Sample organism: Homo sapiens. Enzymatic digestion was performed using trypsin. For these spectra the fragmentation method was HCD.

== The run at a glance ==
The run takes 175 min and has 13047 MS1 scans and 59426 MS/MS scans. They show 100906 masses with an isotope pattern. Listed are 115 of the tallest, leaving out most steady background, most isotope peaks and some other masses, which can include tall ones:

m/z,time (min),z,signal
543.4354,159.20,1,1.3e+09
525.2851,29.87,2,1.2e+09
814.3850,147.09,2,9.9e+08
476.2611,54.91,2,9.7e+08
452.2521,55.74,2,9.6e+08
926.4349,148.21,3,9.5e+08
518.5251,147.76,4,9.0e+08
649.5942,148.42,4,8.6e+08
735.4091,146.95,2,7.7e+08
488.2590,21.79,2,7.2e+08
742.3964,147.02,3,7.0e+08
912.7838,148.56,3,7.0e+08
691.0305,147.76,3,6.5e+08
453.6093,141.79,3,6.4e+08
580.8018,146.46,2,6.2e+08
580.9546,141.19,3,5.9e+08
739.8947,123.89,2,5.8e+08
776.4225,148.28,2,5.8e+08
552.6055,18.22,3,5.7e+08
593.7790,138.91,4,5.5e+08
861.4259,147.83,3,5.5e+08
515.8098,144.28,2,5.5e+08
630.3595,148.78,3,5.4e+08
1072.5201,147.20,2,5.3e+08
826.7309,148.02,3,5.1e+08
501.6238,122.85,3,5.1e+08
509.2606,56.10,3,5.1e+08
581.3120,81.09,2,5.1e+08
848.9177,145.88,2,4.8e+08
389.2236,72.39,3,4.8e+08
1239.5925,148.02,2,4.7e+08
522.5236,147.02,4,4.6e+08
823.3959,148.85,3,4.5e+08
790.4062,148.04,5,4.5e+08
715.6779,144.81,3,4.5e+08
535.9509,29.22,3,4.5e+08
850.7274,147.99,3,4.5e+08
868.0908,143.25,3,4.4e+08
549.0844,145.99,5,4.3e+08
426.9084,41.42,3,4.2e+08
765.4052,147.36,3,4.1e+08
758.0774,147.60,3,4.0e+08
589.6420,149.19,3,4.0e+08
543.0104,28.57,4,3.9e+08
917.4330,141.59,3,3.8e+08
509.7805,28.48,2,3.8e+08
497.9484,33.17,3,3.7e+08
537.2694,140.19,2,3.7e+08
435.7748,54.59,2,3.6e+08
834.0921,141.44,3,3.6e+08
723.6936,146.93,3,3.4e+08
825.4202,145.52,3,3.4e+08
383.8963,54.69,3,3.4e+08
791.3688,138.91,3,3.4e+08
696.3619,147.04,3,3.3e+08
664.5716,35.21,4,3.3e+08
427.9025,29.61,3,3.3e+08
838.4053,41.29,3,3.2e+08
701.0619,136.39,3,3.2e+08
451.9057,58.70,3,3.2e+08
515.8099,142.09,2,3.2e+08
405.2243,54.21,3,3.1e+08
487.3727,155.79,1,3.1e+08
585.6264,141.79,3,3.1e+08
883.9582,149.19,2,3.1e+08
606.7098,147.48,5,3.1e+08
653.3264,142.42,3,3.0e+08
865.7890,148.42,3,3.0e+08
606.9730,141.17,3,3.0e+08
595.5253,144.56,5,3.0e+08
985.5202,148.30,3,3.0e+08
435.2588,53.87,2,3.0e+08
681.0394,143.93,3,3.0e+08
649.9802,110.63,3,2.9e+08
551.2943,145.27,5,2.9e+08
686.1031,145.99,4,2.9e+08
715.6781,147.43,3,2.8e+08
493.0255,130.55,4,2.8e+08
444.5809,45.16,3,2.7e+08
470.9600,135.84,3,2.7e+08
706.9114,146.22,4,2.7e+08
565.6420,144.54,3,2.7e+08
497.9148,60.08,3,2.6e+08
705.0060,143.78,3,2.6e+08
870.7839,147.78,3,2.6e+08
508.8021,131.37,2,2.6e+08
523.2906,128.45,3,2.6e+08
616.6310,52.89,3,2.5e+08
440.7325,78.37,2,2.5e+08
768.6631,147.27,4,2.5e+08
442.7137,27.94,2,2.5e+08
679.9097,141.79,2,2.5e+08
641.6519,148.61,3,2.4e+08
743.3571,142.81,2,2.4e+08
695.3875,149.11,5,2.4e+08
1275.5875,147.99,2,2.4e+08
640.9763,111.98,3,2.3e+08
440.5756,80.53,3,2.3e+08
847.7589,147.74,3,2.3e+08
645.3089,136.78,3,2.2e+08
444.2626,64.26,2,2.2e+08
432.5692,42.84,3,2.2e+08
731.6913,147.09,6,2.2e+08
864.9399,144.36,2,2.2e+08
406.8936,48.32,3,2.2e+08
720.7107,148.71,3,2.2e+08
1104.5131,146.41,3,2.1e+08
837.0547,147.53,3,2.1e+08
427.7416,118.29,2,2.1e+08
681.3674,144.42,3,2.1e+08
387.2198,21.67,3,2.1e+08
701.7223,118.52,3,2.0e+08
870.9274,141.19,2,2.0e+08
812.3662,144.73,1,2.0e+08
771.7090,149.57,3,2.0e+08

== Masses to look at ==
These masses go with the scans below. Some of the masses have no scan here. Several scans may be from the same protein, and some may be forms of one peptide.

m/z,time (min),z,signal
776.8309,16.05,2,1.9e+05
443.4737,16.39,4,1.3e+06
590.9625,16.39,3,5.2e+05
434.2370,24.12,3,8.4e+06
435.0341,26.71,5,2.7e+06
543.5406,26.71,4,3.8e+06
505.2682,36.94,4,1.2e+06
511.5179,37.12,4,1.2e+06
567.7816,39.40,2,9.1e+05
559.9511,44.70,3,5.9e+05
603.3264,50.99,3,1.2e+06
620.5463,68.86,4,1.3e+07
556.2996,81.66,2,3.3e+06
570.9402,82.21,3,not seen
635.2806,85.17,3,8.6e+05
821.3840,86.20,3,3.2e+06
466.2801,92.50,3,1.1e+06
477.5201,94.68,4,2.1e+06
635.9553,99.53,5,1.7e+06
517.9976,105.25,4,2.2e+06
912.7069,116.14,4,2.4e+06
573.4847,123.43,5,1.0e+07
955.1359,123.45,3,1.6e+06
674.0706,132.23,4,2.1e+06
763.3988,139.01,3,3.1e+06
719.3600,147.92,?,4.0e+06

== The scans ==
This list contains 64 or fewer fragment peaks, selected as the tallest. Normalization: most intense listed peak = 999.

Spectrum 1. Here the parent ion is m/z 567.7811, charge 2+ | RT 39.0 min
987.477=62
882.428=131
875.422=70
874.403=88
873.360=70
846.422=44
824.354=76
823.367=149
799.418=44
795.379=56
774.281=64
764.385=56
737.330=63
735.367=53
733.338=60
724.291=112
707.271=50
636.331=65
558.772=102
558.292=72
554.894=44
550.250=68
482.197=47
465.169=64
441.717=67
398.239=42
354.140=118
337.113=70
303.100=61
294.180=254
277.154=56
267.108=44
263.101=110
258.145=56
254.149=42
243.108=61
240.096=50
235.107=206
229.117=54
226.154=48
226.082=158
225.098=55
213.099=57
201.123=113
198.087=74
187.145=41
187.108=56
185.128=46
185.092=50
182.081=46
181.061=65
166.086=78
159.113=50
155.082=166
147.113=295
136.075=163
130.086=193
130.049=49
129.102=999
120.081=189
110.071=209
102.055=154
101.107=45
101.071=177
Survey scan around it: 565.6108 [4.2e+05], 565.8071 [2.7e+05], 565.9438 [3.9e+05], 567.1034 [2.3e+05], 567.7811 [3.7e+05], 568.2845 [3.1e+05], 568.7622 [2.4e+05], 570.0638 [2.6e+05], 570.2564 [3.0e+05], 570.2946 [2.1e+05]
Matched peaks: [(101.07, "a1"), (101.11, "Imm-K"), (102.06, "Imm-E"), (120.08, "Imm-F"), (166.09, "y1"), (225.10, "b2-H2O"), (226.08, "b2-NH3"), (243.11, "b2"), (254.15, "y4++"), (277.15, "y2-NH3"), (294.18, "y2"), (354.14, "b3-NH3"), (482.20, "b4-NH3"), (558.77, "precursor-H2O++"), (636.33, "y5"), (724.29, "b6-H2O"), (764.39, "y6"), (823.37, "b7-H2O"), (824.35, "b7-NH3"), (875.42, "y7-NH3")]
Proposed sequence: QNQQENVKF, 99%

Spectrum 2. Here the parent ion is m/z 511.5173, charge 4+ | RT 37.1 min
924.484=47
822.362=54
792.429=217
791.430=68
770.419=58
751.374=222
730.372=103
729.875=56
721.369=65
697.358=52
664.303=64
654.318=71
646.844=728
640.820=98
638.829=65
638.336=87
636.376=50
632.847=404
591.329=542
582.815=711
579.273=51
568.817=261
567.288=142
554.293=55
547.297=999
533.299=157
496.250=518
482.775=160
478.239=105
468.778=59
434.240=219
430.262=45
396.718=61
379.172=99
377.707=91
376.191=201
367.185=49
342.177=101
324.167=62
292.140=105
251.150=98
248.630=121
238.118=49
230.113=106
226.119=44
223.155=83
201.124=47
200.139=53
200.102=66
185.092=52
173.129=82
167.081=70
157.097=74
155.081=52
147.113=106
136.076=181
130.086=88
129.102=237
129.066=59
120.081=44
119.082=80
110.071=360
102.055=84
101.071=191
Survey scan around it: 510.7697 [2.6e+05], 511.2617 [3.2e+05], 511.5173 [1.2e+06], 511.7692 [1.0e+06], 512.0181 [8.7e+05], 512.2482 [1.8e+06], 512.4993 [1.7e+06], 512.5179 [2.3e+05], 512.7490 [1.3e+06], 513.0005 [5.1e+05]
Matched peaks: [(101.07, "Imm-Q"), (102.06, "Imm-E"), (110.07, "Imm-H"), (155.08, "internal-PG"), (157.10, "internal-PS-CO"), (167.08, "internal-PS-H2O"), (185.09, "internal-PS"), (200.10, "y4++"), (226.12, "internal-QP"), (248.63, "y5++"), (292.14, "internal-PGH"), (324.17, "y3-H2O"), (342.18, "y3"), (367.19, "y8-H2O++"), (376.19, "y8++"), (377.71, "b6++"), (379.17, "internal-PGHS"), (478.24, "y5-H2O"), (482.78, "b8++"), (496.25, "y5"), (547.30, "b9++"), (567.29, "y6"), (582.82, "b10++"), (638.34, "b11-NH3++"), (646.84, "b11++"), (654.32, "y7"), (729.88, "b13-H2O++"), (730.37, "b13-NH3++"), (751.37, "y8")]
Proposed sequence: RGQQQRPLEAQPSAPGHSV, 99%

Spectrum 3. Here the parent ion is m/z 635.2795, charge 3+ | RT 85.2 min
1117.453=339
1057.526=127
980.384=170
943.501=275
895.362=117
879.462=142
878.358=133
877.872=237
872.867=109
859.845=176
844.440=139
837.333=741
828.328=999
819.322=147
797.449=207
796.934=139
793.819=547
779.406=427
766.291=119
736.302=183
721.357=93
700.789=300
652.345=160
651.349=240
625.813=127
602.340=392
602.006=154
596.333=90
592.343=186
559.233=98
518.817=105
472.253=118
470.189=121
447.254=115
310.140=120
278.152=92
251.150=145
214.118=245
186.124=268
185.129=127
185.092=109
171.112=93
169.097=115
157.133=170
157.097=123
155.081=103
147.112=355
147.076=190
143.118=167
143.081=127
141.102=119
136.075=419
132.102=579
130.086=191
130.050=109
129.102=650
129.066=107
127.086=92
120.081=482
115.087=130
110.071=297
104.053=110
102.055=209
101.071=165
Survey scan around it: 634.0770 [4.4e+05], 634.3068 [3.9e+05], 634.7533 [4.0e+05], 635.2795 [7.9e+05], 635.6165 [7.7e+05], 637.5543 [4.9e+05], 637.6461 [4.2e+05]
Matched peaks: [(102.06, "a1"), (110.07, "Imm-H"), (132.10, "y1"), (136.08, "Imm-Y"), (470.19, "internal-PGEAD"), (559.23, "b9++"), (700.79, "b12++"), (736.30, "b13++"), (766.29, "b6"), (793.82, "b14++"), (828.33, "b15-H2O++"), (837.33, "b15++"), (877.87, "b16-H2O++"), (878.36, "b16-NH3++"), (980.38, "b8"), (1117.45, "b9")]
Proposed sequence: ESRDYDVDHPGEADSVL, 99%

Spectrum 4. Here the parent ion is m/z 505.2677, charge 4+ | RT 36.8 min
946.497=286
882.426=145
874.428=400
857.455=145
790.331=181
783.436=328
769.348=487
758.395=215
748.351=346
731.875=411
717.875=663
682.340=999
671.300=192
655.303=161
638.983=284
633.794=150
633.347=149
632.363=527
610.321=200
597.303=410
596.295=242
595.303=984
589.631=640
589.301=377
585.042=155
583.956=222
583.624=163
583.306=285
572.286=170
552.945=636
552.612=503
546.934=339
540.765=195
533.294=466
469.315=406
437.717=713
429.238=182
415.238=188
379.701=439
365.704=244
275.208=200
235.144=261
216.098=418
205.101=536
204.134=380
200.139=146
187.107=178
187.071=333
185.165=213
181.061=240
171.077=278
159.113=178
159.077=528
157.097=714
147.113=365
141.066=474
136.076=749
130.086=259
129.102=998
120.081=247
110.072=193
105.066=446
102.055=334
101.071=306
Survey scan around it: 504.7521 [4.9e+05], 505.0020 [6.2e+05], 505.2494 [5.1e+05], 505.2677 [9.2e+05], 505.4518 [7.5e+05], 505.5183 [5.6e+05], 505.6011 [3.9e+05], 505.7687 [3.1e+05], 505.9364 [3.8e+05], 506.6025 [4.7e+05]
Matched peaks: [(101.07, "Imm-Q"), (102.06, "Imm-E"), (110.07, "Imm-H"), (129.10, "y1-H2O"), (130.09, "y1-NH3"), (136.08, "Imm-Y"), (147.11, "y1"), (216.10, "b2"), (275.21, "y2"), (469.32, "y4"), (783.44, "y7"), (946.50, "y8")]
Proposed sequence: SQPPVAHAGQVYGEQPPKK, 90%

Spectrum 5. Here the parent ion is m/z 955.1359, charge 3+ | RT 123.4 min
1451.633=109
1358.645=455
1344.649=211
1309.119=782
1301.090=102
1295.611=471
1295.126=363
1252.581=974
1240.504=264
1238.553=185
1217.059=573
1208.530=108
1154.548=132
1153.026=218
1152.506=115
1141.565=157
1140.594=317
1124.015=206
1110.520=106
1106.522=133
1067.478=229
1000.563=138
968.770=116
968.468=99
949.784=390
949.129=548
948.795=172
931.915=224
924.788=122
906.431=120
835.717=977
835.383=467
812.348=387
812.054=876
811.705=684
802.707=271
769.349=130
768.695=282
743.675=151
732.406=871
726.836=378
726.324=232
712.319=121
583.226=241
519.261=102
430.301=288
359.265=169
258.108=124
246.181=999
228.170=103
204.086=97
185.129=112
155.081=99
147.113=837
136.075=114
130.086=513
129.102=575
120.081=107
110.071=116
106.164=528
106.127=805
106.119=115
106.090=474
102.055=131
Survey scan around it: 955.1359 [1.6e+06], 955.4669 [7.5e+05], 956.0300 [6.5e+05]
Matched peaks: [(102.06, "Imm-E"), (110.07, "Imm-H"), (120.08, "Imm-F"), (129.10, "y1-H2O"), (130.09, "y1-NH3"), (136.08, "Imm-Y"), (147.11, "y1"), (185.13, "internal-AI"), (228.17, "y2-H2O"), (246.18, "y2"), (258.11, "internal-GEA"), (359.27, "y3"), (430.30, "y4"), (583.23, "b5"), (931.92, "b16++"), (948.80, "precursor-H2O+++"), (949.13, "precursor-NH3+++"), (1000.56, "y10"), (1067.48, "b19++"), (1124.02, "b20++"), (1140.59, "y21++"), (1208.53, "b22-NH3++"), (1217.06, "b22++"), (1240.50, "b11"), (1252.58, "b23++"), (1309.12, "b24++"), (1358.65, "b25++")]
Proposed sequence: GC[Carbamidomethyl]IHDNRTGNDRVGYFPSSLGEAIVK at M+1, 90%

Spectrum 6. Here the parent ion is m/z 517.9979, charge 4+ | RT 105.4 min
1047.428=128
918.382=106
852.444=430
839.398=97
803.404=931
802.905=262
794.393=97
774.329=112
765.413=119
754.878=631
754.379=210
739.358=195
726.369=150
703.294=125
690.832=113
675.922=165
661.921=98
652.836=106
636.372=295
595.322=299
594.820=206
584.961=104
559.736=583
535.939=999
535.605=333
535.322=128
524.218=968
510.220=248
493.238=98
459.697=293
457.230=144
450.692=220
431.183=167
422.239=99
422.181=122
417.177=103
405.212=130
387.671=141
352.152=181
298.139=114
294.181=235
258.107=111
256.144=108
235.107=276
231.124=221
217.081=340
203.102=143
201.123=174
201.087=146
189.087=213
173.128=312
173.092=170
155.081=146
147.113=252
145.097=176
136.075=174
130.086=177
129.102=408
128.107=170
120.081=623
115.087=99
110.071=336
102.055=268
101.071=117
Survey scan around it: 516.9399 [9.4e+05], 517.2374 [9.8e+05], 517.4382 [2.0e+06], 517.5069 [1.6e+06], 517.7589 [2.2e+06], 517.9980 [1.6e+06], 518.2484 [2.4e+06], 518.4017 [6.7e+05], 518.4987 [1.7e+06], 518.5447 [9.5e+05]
Matched peaks: [(101.07, "Imm-Q"), (102.06, "Imm-E"), (110.07, "Imm-H"), (120.08, "Imm-F"), (129.10, "y1-H2O"), (130.09, "y1-NH3"), (136.08, "Imm-Y"), (147.11, "y1"), (173.09, "internal-EA-CO"), (189.09, "internal-SE-CO"), (201.09, "internal-EA"), (217.08, "internal-SE"), (235.11, "b5+++"), (258.11, "internal-GEA"), (294.18, "y2"), (352.15, "b5++"), (387.67, "b6++"), (405.21, "y3-NH3"), (422.18, "b7-H2O++"), (422.24, "y3"), (431.18, "b7++"), (450.69, "b8-H2O++"), (457.23, "b3"), (459.70, "b8++"), (524.22, "b9++"), (535.32, "y4"), (559.74, "b10++"), (636.37, "y5"), (703.29, "b5"), (765.41, "y6"), (774.33, "b6"), (852.44, "y7"), (918.38, "b8"), (1047.43, "b9")]
Proposed sequence: RYHMDASGEAVSETLQFK, 99%

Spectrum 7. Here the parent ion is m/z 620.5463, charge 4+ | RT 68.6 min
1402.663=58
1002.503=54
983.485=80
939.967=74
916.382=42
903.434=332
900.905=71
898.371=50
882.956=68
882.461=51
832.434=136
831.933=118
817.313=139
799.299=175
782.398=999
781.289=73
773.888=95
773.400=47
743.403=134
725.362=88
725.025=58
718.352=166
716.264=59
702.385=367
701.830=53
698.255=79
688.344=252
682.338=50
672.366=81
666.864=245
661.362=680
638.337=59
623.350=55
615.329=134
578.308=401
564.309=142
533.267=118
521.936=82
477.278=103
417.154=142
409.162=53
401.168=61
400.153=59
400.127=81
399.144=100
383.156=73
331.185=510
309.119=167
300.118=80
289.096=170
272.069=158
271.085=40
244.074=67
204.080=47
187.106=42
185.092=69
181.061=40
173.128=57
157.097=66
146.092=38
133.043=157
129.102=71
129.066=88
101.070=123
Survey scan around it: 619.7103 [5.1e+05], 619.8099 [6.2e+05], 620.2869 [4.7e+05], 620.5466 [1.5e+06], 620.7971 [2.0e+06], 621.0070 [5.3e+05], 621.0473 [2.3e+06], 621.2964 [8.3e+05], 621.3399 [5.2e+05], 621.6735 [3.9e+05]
Matched peaks: [(101.07, "a1"), (129.10, "y1-H2O"), (133.04, "Imm-C(cam)"), (157.10, "internal-PS-CO"), (185.09, "internal-PS"), (187.11, "internal-SV"), (271.09, "b2-H2O"), (272.07, "b2-NH3"), (289.10, "b2"), (300.12, "internal-PSD"), (331.19, "y6++"), (399.14, "b3-H2O"), (400.13, "b3-NH3"), (401.17, "internal-PSDT"), (417.15, "b3"), (477.28, "y4"), (521.94, "y14+++"), (564.31, "y5"), (623.35, "y11++"), (661.36, "y6"), (666.86, "y12++"), (688.34, "y19+++"), (698.26, "b6-H2O"), (702.39, "y13++"), (716.26, "b6"), (773.40, "y14-H2O++"), (773.89, "y14-NH3++"), (782.40, "y14++"), (799.30, "b7-H2O"), (817.31, "b7"), (831.93, "y15++"), (832.43, "y15++ iso1"), (882.46, "y16++"), (882.96, "y16++ iso1"), (898.37, "b8-H2O"), (900.91, "b16-H2O++"), (916.38, "b8"), (939.97, "y17++"), (983.49, "y18++")]
Proposed sequence: QC[Carbamidomethyl]QPSDTVC[Carbamidomethyl]ASVRITDPSSSRK, 99%

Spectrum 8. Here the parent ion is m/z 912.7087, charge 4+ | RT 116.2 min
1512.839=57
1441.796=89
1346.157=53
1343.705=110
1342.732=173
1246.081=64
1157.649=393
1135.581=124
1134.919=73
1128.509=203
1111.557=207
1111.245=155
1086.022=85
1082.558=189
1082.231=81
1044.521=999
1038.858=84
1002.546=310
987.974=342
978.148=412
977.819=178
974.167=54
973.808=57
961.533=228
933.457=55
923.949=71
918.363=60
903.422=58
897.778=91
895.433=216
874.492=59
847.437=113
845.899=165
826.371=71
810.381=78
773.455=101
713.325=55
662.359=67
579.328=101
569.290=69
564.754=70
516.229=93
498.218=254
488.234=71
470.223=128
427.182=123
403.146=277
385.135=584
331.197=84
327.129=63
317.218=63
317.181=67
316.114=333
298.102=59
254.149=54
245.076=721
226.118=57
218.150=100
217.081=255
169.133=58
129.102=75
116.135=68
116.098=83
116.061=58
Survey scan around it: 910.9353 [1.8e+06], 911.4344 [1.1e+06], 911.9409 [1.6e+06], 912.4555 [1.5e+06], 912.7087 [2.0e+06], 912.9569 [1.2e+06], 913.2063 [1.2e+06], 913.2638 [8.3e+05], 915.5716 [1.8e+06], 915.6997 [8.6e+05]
Matched peaks: [(129.10, "y1-H2O"), (217.08, "a2"), (218.15, "y2"), (226.12, "internal-QP"), (245.08, "b2"), (298.10, "b3-H2O"), (316.11, "b3"), (317.22, "y3"), (385.14, "b4-H2O"), (403.15, "b4"), (488.23, "a5"), (498.22, "b5-H2O"), (516.23, "b5"), (579.33, "y12++"), (773.46, "y8"), (874.49, "y9"), (961.53, "y10"), (1002.55, "y21++"), (1082.23, "y32+++"), (1082.56, "y32+++ iso1"), (1111.25, "y33+++"), (1134.92, "y34+++"), (1157.65, "y12"), (1342.73, "y14"), (1441.80, "y15"), (1512.84, "y16")]
Proposed sequence: DEASLPDC[Carbamidomethyl]SSSRQPIPVASHAVGQPVSTGGQTLVAK at M+1, 85%; else something unlisted, 15%

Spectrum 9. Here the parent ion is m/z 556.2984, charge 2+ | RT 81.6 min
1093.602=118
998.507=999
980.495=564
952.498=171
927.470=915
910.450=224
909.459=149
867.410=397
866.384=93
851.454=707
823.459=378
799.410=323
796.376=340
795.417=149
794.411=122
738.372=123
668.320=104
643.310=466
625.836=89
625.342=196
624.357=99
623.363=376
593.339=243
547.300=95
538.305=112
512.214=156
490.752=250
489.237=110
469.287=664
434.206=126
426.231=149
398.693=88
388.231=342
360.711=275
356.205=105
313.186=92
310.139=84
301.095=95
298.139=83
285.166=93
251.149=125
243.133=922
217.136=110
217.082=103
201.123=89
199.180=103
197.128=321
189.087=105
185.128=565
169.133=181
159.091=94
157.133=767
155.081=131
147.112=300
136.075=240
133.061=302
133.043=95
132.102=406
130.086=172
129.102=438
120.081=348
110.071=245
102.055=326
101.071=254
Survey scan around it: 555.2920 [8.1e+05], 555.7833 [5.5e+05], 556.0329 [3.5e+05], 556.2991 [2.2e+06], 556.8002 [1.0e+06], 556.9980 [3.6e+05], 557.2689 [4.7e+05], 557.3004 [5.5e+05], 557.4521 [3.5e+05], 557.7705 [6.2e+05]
Matched peaks: [(101.07, "Imm-Q"), (102.06, "Imm-E"), (132.10, "y1"), (155.08, "internal-PG"), (157.13, "a2"), (185.13, "b2"), (243.13, "y2-H2O"), (285.17, "internal-QR"), (313.19, "b3"), (356.21, "internal-AQR"), (360.71, "b7++"), (426.23, "b8++"), (469.29, "b4"), (489.24, "y4"), (490.75, "b9++"), (512.21, "internal-PGPME"), (623.36, "b6"), (643.31, "y6"), (799.41, "y7"), (823.46, "a8"), (851.45, "b8"), (909.46, "y8-H2O"), (910.45, "y8-NH3"), (927.47, "y8"), (952.50, "a9"), (980.50, "b9"), (998.51, "y9")]
Proposed sequence: IAQRPGPMEL, 99%

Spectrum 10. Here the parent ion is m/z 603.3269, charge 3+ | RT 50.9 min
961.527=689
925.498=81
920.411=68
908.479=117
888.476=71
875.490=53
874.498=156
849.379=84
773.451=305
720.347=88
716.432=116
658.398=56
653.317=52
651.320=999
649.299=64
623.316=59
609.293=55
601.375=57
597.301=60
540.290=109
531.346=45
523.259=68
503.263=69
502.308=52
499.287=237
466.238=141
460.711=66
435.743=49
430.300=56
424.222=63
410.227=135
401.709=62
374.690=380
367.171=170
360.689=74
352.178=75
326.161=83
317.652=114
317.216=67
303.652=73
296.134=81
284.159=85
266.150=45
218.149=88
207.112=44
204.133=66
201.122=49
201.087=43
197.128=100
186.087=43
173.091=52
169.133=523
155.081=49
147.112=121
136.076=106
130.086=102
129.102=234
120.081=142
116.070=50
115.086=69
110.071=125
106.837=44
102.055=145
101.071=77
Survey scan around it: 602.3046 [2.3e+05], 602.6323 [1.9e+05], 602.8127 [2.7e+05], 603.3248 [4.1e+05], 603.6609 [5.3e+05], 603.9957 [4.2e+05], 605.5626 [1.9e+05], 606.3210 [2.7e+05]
Matched peaks: [(101.07, "Imm-Q"), (110.07, "Imm-H"), (129.10, "y1-H2O"), (130.09, "y1-NH3"), (147.11, "y1"), (169.13, "internal-PV-CO"), (186.09, "internal-GQ"), (197.13, "internal-PV"), (201.12, "y2-NH3"), (218.15, "y2"), (266.15, "internal-PVS-H2O"), (284.16, "internal-PVS"), (296.13, "b3"), (317.22, "y3"), (317.65, "b7-NH3++"), (326.16, "b7++"), (367.17, "b4"), (374.69, "b8++"), (424.22, "b9++"), (430.30, "y4"), (466.24, "b5"), (523.26, "b6"), (531.35, "y5"), (651.32, "b7"), (716.43, "y7"), (773.45, "y8"), (874.50, "y9"), (961.53, "y10")]
Proposed sequence: ASHAVGQPVSTGGQTLVAK, 99%

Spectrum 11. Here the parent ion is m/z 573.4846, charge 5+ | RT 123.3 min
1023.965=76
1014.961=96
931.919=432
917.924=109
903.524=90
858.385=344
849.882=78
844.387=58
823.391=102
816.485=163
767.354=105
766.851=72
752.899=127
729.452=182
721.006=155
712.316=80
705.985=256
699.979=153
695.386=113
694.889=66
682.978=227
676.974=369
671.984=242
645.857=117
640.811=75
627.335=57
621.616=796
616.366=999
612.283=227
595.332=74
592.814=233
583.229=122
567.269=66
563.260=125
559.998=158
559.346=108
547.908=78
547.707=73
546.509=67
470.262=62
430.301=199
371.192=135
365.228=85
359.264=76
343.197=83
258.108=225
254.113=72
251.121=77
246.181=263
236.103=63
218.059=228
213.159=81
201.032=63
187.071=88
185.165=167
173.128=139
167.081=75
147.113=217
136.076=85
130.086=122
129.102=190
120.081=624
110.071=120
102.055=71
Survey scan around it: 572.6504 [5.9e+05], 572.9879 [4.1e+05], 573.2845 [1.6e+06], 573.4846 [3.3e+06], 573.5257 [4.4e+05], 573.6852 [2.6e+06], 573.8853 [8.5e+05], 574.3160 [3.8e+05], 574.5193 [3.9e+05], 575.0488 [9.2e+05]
Matched peaks: [(102.06, "Imm-E"), (110.07, "Imm-H"), (120.08, "Imm-F"), (129.10, "y1-H2O"), (130.09, "y1-NH3"), (136.08, "Imm-Y"), (147.11, "y1"), (185.17, "internal-IV-CO"), (187.07, "internal-GE"), (213.16, "internal-IV"), (218.06, "b2"), (246.18, "y2"), (258.11, "internal-GEA"), (359.26, "y3"), (365.23, "y7++"), (371.19, "internal-LGEA"), (430.30, "y4"), (559.35, "y5"), (583.23, "b5"), (616.37, "y6"), (621.62, "b16+++"), (682.98, "b18+++"), (729.45, "y7"), (816.49, "y8"), (858.39, "b15++"), (931.92, "b16++"), (1014.96, "b18-H2O++"), (1023.97, "b18++")]
Proposed sequence: GC[Carbamidomethyl]IHDNRTGNDRVGYFPSSLGEAIVK at M+1, 99%

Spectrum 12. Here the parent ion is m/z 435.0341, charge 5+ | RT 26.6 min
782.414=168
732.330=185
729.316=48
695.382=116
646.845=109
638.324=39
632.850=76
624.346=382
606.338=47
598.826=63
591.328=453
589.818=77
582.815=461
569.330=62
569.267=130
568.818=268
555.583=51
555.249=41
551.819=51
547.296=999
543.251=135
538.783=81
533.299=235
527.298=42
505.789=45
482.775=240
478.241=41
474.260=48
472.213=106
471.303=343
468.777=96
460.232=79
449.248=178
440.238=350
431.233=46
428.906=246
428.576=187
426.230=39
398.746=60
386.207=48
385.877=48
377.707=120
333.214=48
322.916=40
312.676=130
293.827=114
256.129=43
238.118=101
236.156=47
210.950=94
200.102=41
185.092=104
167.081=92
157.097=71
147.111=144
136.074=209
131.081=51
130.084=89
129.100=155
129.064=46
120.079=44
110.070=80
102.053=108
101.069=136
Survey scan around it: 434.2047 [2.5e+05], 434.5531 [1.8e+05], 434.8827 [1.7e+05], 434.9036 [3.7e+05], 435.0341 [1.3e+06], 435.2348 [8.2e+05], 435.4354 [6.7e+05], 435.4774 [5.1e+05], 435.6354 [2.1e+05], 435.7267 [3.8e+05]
Compared with scan 2, the neutral mass is about 128.09 Da heavier. Shared peaks include that scan's b6++, b8++, b9++, b10++ and b11++. Shifted by that mass, divided by the ion's charge: that scan's y5 to 624.35 (y6 here), y5++ to 312.68 (y6++ here), y6 to 695.38 (y7 here), y7 to 782.41 (y8 here), y8++ to 440.24 (y9++ here).
Matched peaks: [(101.07, "Imm-Q"), (102.05, "Imm-E"), (110.07, "Imm-H"), (130.08, "y1-NH3"), (147.11, "y1"), (157.10, "internal-PS-CO"), (167.08, "internal-PS-H2O"), (185.09, "internal-PS"), (200.10, "internal-AQ"), (238.12, "internal-PSA-H2O"), (256.13, "internal-PSA"), (293.83, "y9+++"), (312.68, "y6++"), (333.21, "y3"), (377.71, "b6++"), (426.23, "b7++"), (431.23, "y9-H2O++"), (440.24, "y9++"), (474.26, "b8-NH3++"), (478.24, "internal-PGHSV"), (482.78, "b8++"), (527.30, "y5"), (538.78, "b9-NH3++"), (547.30, "b9++"), (582.82, "b10++"), (606.34, "y6-H2O"), (624.35, "y6"), (646.85, "b11++"), (695.38, "y7"), (782.41, "y8")]
Proposed sequence: RGQQQRPLEAQPSAPGHSVK, 99%

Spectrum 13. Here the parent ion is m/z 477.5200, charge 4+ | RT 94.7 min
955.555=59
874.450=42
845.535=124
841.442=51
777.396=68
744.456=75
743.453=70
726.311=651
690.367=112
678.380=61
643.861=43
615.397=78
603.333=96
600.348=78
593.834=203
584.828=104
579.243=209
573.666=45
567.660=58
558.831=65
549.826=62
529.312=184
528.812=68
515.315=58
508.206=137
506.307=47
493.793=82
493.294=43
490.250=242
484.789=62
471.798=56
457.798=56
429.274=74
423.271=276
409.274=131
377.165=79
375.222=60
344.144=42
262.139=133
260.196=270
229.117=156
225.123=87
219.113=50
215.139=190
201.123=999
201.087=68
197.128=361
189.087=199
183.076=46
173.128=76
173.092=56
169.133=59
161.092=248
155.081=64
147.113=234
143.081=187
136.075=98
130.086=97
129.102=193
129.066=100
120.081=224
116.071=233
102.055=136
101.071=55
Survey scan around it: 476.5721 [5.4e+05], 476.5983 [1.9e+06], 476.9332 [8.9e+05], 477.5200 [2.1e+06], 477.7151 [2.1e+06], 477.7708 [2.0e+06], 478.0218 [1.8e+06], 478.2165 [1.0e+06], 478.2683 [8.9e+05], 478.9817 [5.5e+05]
Matched peaks: [(129.10, "y1-H2O"), (130.09, "y1-NH3"), (147.11, "y1"), (161.09, "a2"), (189.09, "b2"), (260.20, "y2"), (344.14, "internal-LDD"), (375.22, "y3"), (490.25, "y4"), (573.67, "y16+++"), (600.35, "b12-H2O++"), (603.33, "y5"), (643.86, "b13-H2O++"), (690.37, "y6"), (777.40, "y7"), (874.45, "y8")]
Proposed sequence: STPVRKPGPLPSSLDDLK, 99%

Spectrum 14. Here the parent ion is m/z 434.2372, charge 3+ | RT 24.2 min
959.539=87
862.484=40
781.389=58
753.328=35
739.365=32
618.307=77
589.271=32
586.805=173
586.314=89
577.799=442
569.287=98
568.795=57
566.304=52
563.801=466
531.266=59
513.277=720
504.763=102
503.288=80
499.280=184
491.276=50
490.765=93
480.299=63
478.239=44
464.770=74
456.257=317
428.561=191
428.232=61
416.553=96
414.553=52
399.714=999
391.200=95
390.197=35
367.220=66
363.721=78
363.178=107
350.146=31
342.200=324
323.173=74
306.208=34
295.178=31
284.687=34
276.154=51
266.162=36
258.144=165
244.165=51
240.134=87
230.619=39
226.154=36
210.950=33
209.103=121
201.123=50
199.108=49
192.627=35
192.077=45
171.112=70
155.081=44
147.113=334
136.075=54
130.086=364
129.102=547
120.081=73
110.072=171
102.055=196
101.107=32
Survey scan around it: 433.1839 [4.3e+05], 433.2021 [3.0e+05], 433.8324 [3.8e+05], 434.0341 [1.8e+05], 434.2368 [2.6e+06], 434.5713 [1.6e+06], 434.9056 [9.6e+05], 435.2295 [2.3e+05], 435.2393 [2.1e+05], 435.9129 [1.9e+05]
Matched peaks: [(101.11, "Imm-K"), (102.06, "Imm-E"), (129.10, "y1-H2O"), (130.09, "y1-NH3"), (147.11, "y1"), (192.63, "b3++"), (258.14, "y2-H2O"), (276.15, "y2"), (284.69, "b5++"), (342.20, "b6++"), (367.22, "b3-NH3"), (390.20, "y3"), (391.20, "b7-NH3++"), (399.71, "b7++"), (428.23, "precursor-H2O+++"), (428.56, "precursor-NH3+++"), (456.26, "b8++"), (480.30, "b4-NH3"), (504.76, "b9-NH3++"), (513.28, "b9++"), (563.80, "y10-H2O++"), (568.80, "b10-H2O++"), (569.29, "b10-NH3++"), (577.80, "b10++"), (618.31, "y5"), (781.39, "b7-NH3")]
Proposed sequence: RARLADDLNEK, 99%

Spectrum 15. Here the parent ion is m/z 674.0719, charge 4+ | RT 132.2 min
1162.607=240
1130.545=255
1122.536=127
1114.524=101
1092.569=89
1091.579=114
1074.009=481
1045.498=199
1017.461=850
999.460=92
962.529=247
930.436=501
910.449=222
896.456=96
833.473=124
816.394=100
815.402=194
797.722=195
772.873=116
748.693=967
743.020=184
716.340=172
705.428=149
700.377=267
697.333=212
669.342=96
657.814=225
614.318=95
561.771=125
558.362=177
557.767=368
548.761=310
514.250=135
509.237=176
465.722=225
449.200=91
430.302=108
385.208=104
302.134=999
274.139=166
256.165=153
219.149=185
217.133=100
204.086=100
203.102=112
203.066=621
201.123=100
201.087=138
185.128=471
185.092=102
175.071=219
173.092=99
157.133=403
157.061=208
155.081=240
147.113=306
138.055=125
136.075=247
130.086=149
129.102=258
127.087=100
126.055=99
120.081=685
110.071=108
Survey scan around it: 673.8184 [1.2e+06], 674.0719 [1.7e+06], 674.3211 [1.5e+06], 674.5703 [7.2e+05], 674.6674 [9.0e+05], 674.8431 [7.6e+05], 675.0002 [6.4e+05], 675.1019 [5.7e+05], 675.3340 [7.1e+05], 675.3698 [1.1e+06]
Matched peaks: [(120.08, "Imm-F"), (127.09, "internal-PG-CO"), (129.10, "y1-H2O"), (130.09, "y1-NH3"), (136.08, "Imm-Y"), (147.11, "y1"), (155.08, "internal-PG"), (175.07, "a2"), (185.09, "internal-PS"), (201.12, "internal-SI"), (203.07, "b2"), (217.13, "y3-NH3++"), (274.14, "a3"), (302.13, "b3"), (385.21, "internal-PSIS"), (449.20, "b4"), (465.72, "y7++"), (509.24, "y8++"), (657.81, "y11++"), (697.33, "y18+++"), (700.38, "y5"), (716.34, "y19+++"), (748.69, "y20+++"), (797.72, "y21+++"), (815.40, "y6"), (930.44, "y7"), (1017.46, "y8"), (1045.50, "y18++"), (1074.01, "y19++"), (1122.54, "y20++"), (1130.55, "y9")]
Proposed sequence: SDVFPGPSFRSSNPSISDDSYFRK at M+1, 99%

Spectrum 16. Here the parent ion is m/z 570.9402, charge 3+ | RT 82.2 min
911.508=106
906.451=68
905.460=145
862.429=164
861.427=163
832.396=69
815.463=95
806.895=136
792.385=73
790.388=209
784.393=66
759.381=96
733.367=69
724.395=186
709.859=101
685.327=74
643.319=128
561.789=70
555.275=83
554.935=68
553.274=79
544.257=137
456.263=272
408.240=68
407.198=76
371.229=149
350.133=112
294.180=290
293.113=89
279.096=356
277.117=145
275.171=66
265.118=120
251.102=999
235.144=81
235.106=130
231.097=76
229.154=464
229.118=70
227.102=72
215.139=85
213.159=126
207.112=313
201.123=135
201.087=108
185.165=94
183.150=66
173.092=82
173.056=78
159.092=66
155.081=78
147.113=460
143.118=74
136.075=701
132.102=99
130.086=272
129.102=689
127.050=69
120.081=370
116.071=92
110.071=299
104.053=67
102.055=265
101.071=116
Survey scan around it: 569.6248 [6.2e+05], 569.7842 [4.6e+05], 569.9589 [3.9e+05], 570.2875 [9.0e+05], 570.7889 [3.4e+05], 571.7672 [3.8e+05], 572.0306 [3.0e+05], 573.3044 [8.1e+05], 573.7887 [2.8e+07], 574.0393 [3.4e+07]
Matched peaks: -
Proposed sequence: no confident match

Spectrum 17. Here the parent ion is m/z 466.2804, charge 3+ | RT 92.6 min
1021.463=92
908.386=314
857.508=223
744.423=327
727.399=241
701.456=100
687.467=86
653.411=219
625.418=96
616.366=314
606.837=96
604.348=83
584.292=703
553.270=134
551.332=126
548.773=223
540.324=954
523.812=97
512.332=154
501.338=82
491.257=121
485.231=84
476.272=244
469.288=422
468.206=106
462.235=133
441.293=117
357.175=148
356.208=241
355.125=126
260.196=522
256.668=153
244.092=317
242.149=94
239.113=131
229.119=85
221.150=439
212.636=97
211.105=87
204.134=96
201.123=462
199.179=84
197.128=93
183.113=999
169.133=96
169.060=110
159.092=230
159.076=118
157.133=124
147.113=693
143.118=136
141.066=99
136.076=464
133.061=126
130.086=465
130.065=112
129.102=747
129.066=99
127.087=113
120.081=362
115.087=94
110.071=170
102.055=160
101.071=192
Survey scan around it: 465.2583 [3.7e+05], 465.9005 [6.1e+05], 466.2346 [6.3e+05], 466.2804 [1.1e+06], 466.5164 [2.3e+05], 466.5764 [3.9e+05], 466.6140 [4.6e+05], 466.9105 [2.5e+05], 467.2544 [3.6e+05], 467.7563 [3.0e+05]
Matched peaks: [(101.07, "Imm-Q"), (129.10, "y1-H2O"), (130.09, "y1-NH3"), (147.11, "y1"), (260.20, "y2"), (357.18, "internal-LQD"), (441.29, "a4"), (469.29, "b4"), (485.23, "internal-LQDQ"), (501.34, "y4"), (512.33, "a5"), (540.32, "b5"), (616.37, "y5"), (625.42, "a6"), (653.41, "b6"), (727.40, "y6-NH3"), (744.42, "y6"), (857.51, "y7")]
Proposed sequence: ARQIALQDQLLK, 99%

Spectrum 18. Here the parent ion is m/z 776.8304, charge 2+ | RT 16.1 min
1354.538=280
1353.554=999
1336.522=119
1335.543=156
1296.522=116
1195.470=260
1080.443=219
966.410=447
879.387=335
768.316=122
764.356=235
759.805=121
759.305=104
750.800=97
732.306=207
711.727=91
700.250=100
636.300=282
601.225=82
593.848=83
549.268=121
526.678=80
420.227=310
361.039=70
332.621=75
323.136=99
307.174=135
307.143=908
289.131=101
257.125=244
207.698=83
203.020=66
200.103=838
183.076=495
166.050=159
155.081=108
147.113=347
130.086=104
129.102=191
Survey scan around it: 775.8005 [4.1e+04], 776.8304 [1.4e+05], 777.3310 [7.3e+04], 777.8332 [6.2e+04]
Matched peaks: [(129.10, "y1-H2O"), (130.09, "y1-NH3"), (147.11, "y1"), (183.08, "b2-NH3"), (200.10, "b2"), (257.13, "b3"), (289.13, "y2-H2O"), (307.14, "y2"), (420.23, "y3"), (549.27, "y4"), (636.30, "y5"), (732.31, "y13-H2O++"), (764.36, "y6"), (768.32, "precursor-NH3++"), (879.39, "y7"), (966.41, "y8"), (1080.44, "y9"), (1195.47, "y10"), (1296.52, "y11"), (1335.54, "y12-H2O"), (1336.52, "y12-NH3"), (1353.55, "y12")]
Proposed sequence: AQGTDNSDQSEIC[Carbamidomethyl]K, 99%

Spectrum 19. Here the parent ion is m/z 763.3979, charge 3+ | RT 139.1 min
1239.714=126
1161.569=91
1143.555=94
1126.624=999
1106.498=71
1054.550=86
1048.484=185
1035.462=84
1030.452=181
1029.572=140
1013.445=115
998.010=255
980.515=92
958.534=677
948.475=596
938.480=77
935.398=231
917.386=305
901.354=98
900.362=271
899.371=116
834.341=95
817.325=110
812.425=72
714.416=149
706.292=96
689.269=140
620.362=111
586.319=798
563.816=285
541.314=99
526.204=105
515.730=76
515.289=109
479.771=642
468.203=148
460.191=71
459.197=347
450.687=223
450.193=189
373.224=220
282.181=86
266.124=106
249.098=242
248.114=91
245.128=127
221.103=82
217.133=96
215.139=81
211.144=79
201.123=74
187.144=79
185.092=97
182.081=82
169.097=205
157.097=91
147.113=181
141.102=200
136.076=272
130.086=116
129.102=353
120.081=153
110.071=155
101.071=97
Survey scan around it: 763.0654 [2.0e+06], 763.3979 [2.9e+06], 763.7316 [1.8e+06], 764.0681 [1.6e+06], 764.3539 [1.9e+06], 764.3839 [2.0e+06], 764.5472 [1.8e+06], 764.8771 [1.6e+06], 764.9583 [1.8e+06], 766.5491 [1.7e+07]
Matched peaks: [(101.07, "a1"), (110.07, "Imm-H"), (120.08, "Imm-F"), (129.10, "y1-H2O"), (130.09, "y1-NH3"), (136.08, "Imm-Y"), (141.10, "internal-PA-CO"), (147.11, "y1"), (169.10, "internal-PA"), (187.14, "internal-TI-CO"), (211.14, "internal-LP"), (215.14, "internal-TI"), (217.13, "internal-PF-CO"), (245.13, "internal-PF"), (248.11, "b2-H2O"), (249.10, "b2-NH3"), (266.12, "b2"), (282.18, "internal-LPA"), (373.22, "internal-PFK"), (459.20, "b7-H2O++"), (468.20, "b7++"), (479.77, "y8++"), (515.29, "y9++"), (526.20, "b4-NH3"), (541.31, "internal-PAPFK"), (563.82, "y10++"), (586.32, "y5"), (620.36, "y11++"), (689.27, "b5-NH3"), (706.29, "b5"), (714.42, "y6"), (817.33, "b6-NH3"), (917.39, "b7-H2O"), (935.40, "b7"), (958.53, "y8"), (1029.57, "y9"), (1048.48, "b8"), (1126.62, "y10"), (1143.56, "b9-H2O"), (1161.57, "b9"), (1239.71, "y11")]
Proposed sequence: QHYNYQTILPAPFKPLNDK at M+1, 99%

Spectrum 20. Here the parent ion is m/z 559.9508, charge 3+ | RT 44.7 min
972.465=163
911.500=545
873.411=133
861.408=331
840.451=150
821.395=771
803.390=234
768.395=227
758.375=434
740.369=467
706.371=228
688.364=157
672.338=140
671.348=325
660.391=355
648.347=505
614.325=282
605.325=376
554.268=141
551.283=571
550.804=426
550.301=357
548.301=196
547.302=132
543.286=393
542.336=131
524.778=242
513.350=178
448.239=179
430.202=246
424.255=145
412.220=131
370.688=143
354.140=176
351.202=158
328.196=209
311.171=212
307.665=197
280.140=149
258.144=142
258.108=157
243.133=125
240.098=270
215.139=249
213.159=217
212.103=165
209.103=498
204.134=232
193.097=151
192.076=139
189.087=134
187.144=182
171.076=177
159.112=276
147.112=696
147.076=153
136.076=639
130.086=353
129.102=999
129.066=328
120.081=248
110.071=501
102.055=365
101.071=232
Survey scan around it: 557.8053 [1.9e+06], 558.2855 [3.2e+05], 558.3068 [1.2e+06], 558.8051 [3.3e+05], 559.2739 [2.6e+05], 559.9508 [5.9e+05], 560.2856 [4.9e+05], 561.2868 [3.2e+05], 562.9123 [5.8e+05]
Matched peaks: [(129.10, "y1-H2O"), (130.09, "y1-NH3"), (147.11, "y1"), (307.67, "b6++"), (370.69, "b8-H2O++"), (430.20, "b4"), (543.29, "b5"), (548.30, "y6"), (554.27, "precursor-NH3+++"), (605.33, "y7"), (614.33, "b6"), (671.35, "b7"), (688.36, "y8-H2O"), (706.37, "y8"), (740.37, "b8-H2O"), (758.38, "b8"), (803.39, "y9-H2O"), (821.40, "y9"), (972.47, "b10")]
Proposed sequence: RASDLAGSVDTGSAGSVK, 99%

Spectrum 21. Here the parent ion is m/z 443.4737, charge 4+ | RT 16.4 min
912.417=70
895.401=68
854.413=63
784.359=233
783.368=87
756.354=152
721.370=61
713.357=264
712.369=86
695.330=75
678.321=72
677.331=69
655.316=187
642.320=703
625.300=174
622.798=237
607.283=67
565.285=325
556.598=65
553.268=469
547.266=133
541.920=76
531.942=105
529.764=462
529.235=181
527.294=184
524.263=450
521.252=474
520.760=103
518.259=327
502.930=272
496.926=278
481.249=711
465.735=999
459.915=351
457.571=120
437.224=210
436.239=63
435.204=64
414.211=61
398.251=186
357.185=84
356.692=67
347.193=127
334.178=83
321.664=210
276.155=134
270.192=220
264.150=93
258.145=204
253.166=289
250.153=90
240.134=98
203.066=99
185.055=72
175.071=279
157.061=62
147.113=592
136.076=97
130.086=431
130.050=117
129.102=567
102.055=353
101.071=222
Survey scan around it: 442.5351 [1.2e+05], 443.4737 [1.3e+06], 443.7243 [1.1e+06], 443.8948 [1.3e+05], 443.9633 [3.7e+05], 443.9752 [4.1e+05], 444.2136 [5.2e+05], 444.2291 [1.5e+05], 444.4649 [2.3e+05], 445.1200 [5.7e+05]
Matched peaks: [(101.07, "Imm-Q"), (102.06, "Imm-E"), (129.10, "y1-H2O"), (130.09, "y1-NH3"), (147.11, "y1"), (175.07, "internal-DS-CO"), (185.06, "internal-DS-H2O"), (203.07, "internal-DS"), (253.17, "b2-NH3"), (258.15, "y2-H2O"), (264.15, "b4++"), (270.19, "b2"), (276.16, "y2"), (321.66, "b5++"), (347.19, "y3"), (357.19, "b6++"), (398.25, "b3"), (414.21, "internal-RQE"), (437.22, "y8++"), (465.74, "y9++"), (520.76, "y10-H2O++"), (521.25, "y10-NH3++"), (527.29, "b4"), (529.24, "internal-RQED"), (529.76, "y10++"), (553.27, "y15+++"), (565.29, "y11++"), (622.80, "y12++"), (625.30, "b5-NH3"), (642.32, "b5"), (677.33, "b12++"), (713.36, "b6")]
Proposed sequence: IRQEDAQGPRDSAAEK, 99%

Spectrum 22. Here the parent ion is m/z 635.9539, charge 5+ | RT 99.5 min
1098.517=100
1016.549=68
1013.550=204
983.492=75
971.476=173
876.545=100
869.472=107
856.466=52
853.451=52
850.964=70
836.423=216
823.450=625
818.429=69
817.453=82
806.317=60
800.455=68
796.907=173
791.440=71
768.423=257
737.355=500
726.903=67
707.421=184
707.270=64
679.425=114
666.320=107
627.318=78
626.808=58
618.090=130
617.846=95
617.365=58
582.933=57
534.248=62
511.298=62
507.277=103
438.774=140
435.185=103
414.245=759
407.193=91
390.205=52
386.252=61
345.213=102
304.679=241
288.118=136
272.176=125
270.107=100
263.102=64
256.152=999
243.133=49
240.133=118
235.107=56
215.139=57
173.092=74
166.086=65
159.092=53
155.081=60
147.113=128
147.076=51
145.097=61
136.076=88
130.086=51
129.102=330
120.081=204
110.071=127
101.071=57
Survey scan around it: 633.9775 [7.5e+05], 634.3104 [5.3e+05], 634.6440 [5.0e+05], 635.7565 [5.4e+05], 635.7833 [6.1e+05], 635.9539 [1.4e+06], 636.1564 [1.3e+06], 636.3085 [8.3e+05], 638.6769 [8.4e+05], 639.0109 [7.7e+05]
Matched peaks: [(101.07, "Imm-Q"), (110.07, "Imm-H"), (120.08, "Imm-F"), (129.10, "y1-H2O"), (130.09, "y1-NH3"), (147.11, "y1"), (155.08, "internal-PG"), (256.15, "b5++"), (304.68, "b6++"), (345.21, "y3"), (386.25, "a4"), (414.25, "b4"), (511.30, "b5"), (679.43, "a7"), (707.42, "b7"), (768.42, "y7"), (796.91, "y15++"), (823.45, "y23+++"), (853.45, "y16++"), (856.47, "y24+++"), (869.47, "y8")]
Proposed sequence: RASVPPVPGKPRQVLPPGTSHFTPPQTPTK at M+1, 75%; else RASVPPVPGKPRQ[Deamidated]VLPPGTSHFTPPQTPTK, 10%

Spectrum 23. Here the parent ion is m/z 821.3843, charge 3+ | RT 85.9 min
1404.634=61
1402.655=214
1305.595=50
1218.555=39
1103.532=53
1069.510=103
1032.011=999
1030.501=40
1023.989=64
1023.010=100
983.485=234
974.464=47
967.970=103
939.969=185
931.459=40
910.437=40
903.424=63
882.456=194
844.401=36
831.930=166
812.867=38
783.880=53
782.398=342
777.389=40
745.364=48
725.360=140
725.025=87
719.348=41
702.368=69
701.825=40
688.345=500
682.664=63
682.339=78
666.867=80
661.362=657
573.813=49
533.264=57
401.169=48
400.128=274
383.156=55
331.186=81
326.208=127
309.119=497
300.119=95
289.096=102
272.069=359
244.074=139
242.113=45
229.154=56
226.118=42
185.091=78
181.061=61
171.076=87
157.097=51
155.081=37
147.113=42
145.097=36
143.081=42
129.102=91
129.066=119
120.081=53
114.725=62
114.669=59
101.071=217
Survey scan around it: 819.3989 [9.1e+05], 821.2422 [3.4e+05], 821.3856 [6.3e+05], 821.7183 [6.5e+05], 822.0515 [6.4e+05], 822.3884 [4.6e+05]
Relative to scan 7, this peptide measures about 17.03 Da lighter. The peaks in common include scan 7's y6++, y12++, y14++, y15++, y16++, y17++, y18++ and y19+++. Shifted by that mass: that scan's b2 to 272.07, b3 to 400.13.
Matched peaks: [(101.07, "Imm-Q"), (129.10, "y1-H2O"), (147.11, "y1"), (157.10, "internal-PS-CO"), (185.09, "internal-PS"), (226.12, "internal-QP"), (244.07, "a2"), (272.07, "b2"), (289.10, "internal-C[Carbamidomethyl]Q"), (300.12, "internal-PSD"), (331.19, "y6++"), (400.13, "b3"), (401.17, "internal-PSDT"), (573.81, "y10++"), (661.36, "y6"), (666.87, "y12++"), (688.35, "y19+++"), (782.40, "y14++"), (831.93, "y15++"), (882.46, "y16++"), (931.46, "y17-NH3++"), (939.97, "y17++"), (983.49, "y18++"), (1023.01, "y19-H2O++"), (1032.01, "y19++")]
Proposed sequence: [Gln->pyro-Glu]-QC[Carbamidomethyl]QPSDTVC[Carbamidomethyl]ASVRITDPSSSRK, 99%

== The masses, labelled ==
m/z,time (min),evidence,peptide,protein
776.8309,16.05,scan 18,AQGTDNSDQSEIC[Carbamidomethyl]K,TRIP11
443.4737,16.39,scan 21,IRQEDAQGPRDSAAEK,CASKIN1
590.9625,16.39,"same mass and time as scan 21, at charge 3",IRQEDAQGPRDSAAEK,CASKIN1
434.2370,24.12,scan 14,RARLADDLNEK,MRTFB (or a close relative)
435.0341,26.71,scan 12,RGQQQRPLEAQPSAPGHSVK,MRTFB
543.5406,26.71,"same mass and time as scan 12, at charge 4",RGQQQRPLEAQPSAPGHSVK,MRTFB
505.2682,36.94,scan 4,SQPPVAHAGQVYGEQPPKK,CASKIN1
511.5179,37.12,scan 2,RGQQQRPLEAQPSAPGHSV,MRTFB
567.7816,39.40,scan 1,QNQQENVKF,CASKIN1
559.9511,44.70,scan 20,RASDLAGSVDTGSAGSVK,CASKIN1
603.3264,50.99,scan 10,ASHAVGQPVSTGGQTLVAK,MRTFB
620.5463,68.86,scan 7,QC[Carbamidomethyl]QPSDTVC[Carbamidomethyl]ASVRITDPSSSRK,LY6H
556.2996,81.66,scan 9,IAQRPGPMEL,MRTFB (or a close relative)
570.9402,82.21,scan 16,no label,-
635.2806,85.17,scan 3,ESRDYDVDHPGEADSVL,SUGP2
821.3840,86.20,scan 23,[Gln->pyro-Glu]-QC[Carbamidomethyl]QPSDTVC[Carbamidomethyl]ASVRITDPSSSRK,LY6H
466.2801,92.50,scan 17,ARQIALQDQLLK,TRIP11
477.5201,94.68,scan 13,STPVRKPGPLPSSLDDLK,MRTFB
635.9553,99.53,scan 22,RASVPPVPGKPRQVLPPGTSHFTPPQTPTK at M+1 (uncertain),CASKIN1
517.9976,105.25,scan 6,RYHMDASGEAVSETLQFK,SUGP2
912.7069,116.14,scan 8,DEASLPDC[Carbamidomethyl]SSSRQPIPVASHAVGQPVSTGGQTLVAK at M+1,MRTFB
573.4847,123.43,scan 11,GC[Carbamidomethyl]IHDNRTGNDRVGYFPSSLGEAIVK at M+1,CASKIN1
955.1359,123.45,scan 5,GC[Carbamidomethyl]IHDNRTGNDRVGYFPSSLGEAIVK at M+1,CASKIN1
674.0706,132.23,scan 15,SDVFPGPSFRSSNPSISDDSYFRK at M+1,SUGP2
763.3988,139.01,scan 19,QHYNYQTILPAPFKPLNDK at M+1,MRTFB
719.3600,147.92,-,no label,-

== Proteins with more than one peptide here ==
- Scans 1, 4, 5, 11, 20, 21 and 22: 6 peptides of Caskin-1 (CASKIN1, Q8WXD9). These scans cover residues 322-347, 446-464, 753-782, 985-1002, 1132-1140 and 1391-1406 of its 1431 residues.
- Scans 2, 8, 9, 10, 12, 13, 14 and 19: 8 peptides of Myocardin-related transcription factor B (MRTFB, Q9ULH7). These scans cover residues 123-143, 336-354, 376-393, 596-615 and 629-664 of its 1088 residues. 2 of the peptides could also come from a close relative.
- Scans 3, 6 and 15: 3 peptides of SURP and G-patch domain-containing protein 2 (SUGP2, Q8IX01). These scans cover residues 21-38, 82-105 and 187-203 of its 1082 residues.
- Scans 17 and 18: 2 peptides of Thyroid receptor-interacting protein 11 (TRIP11, Q15643). These scans cover residues 112-123 and 200-213 of its 1979 residues.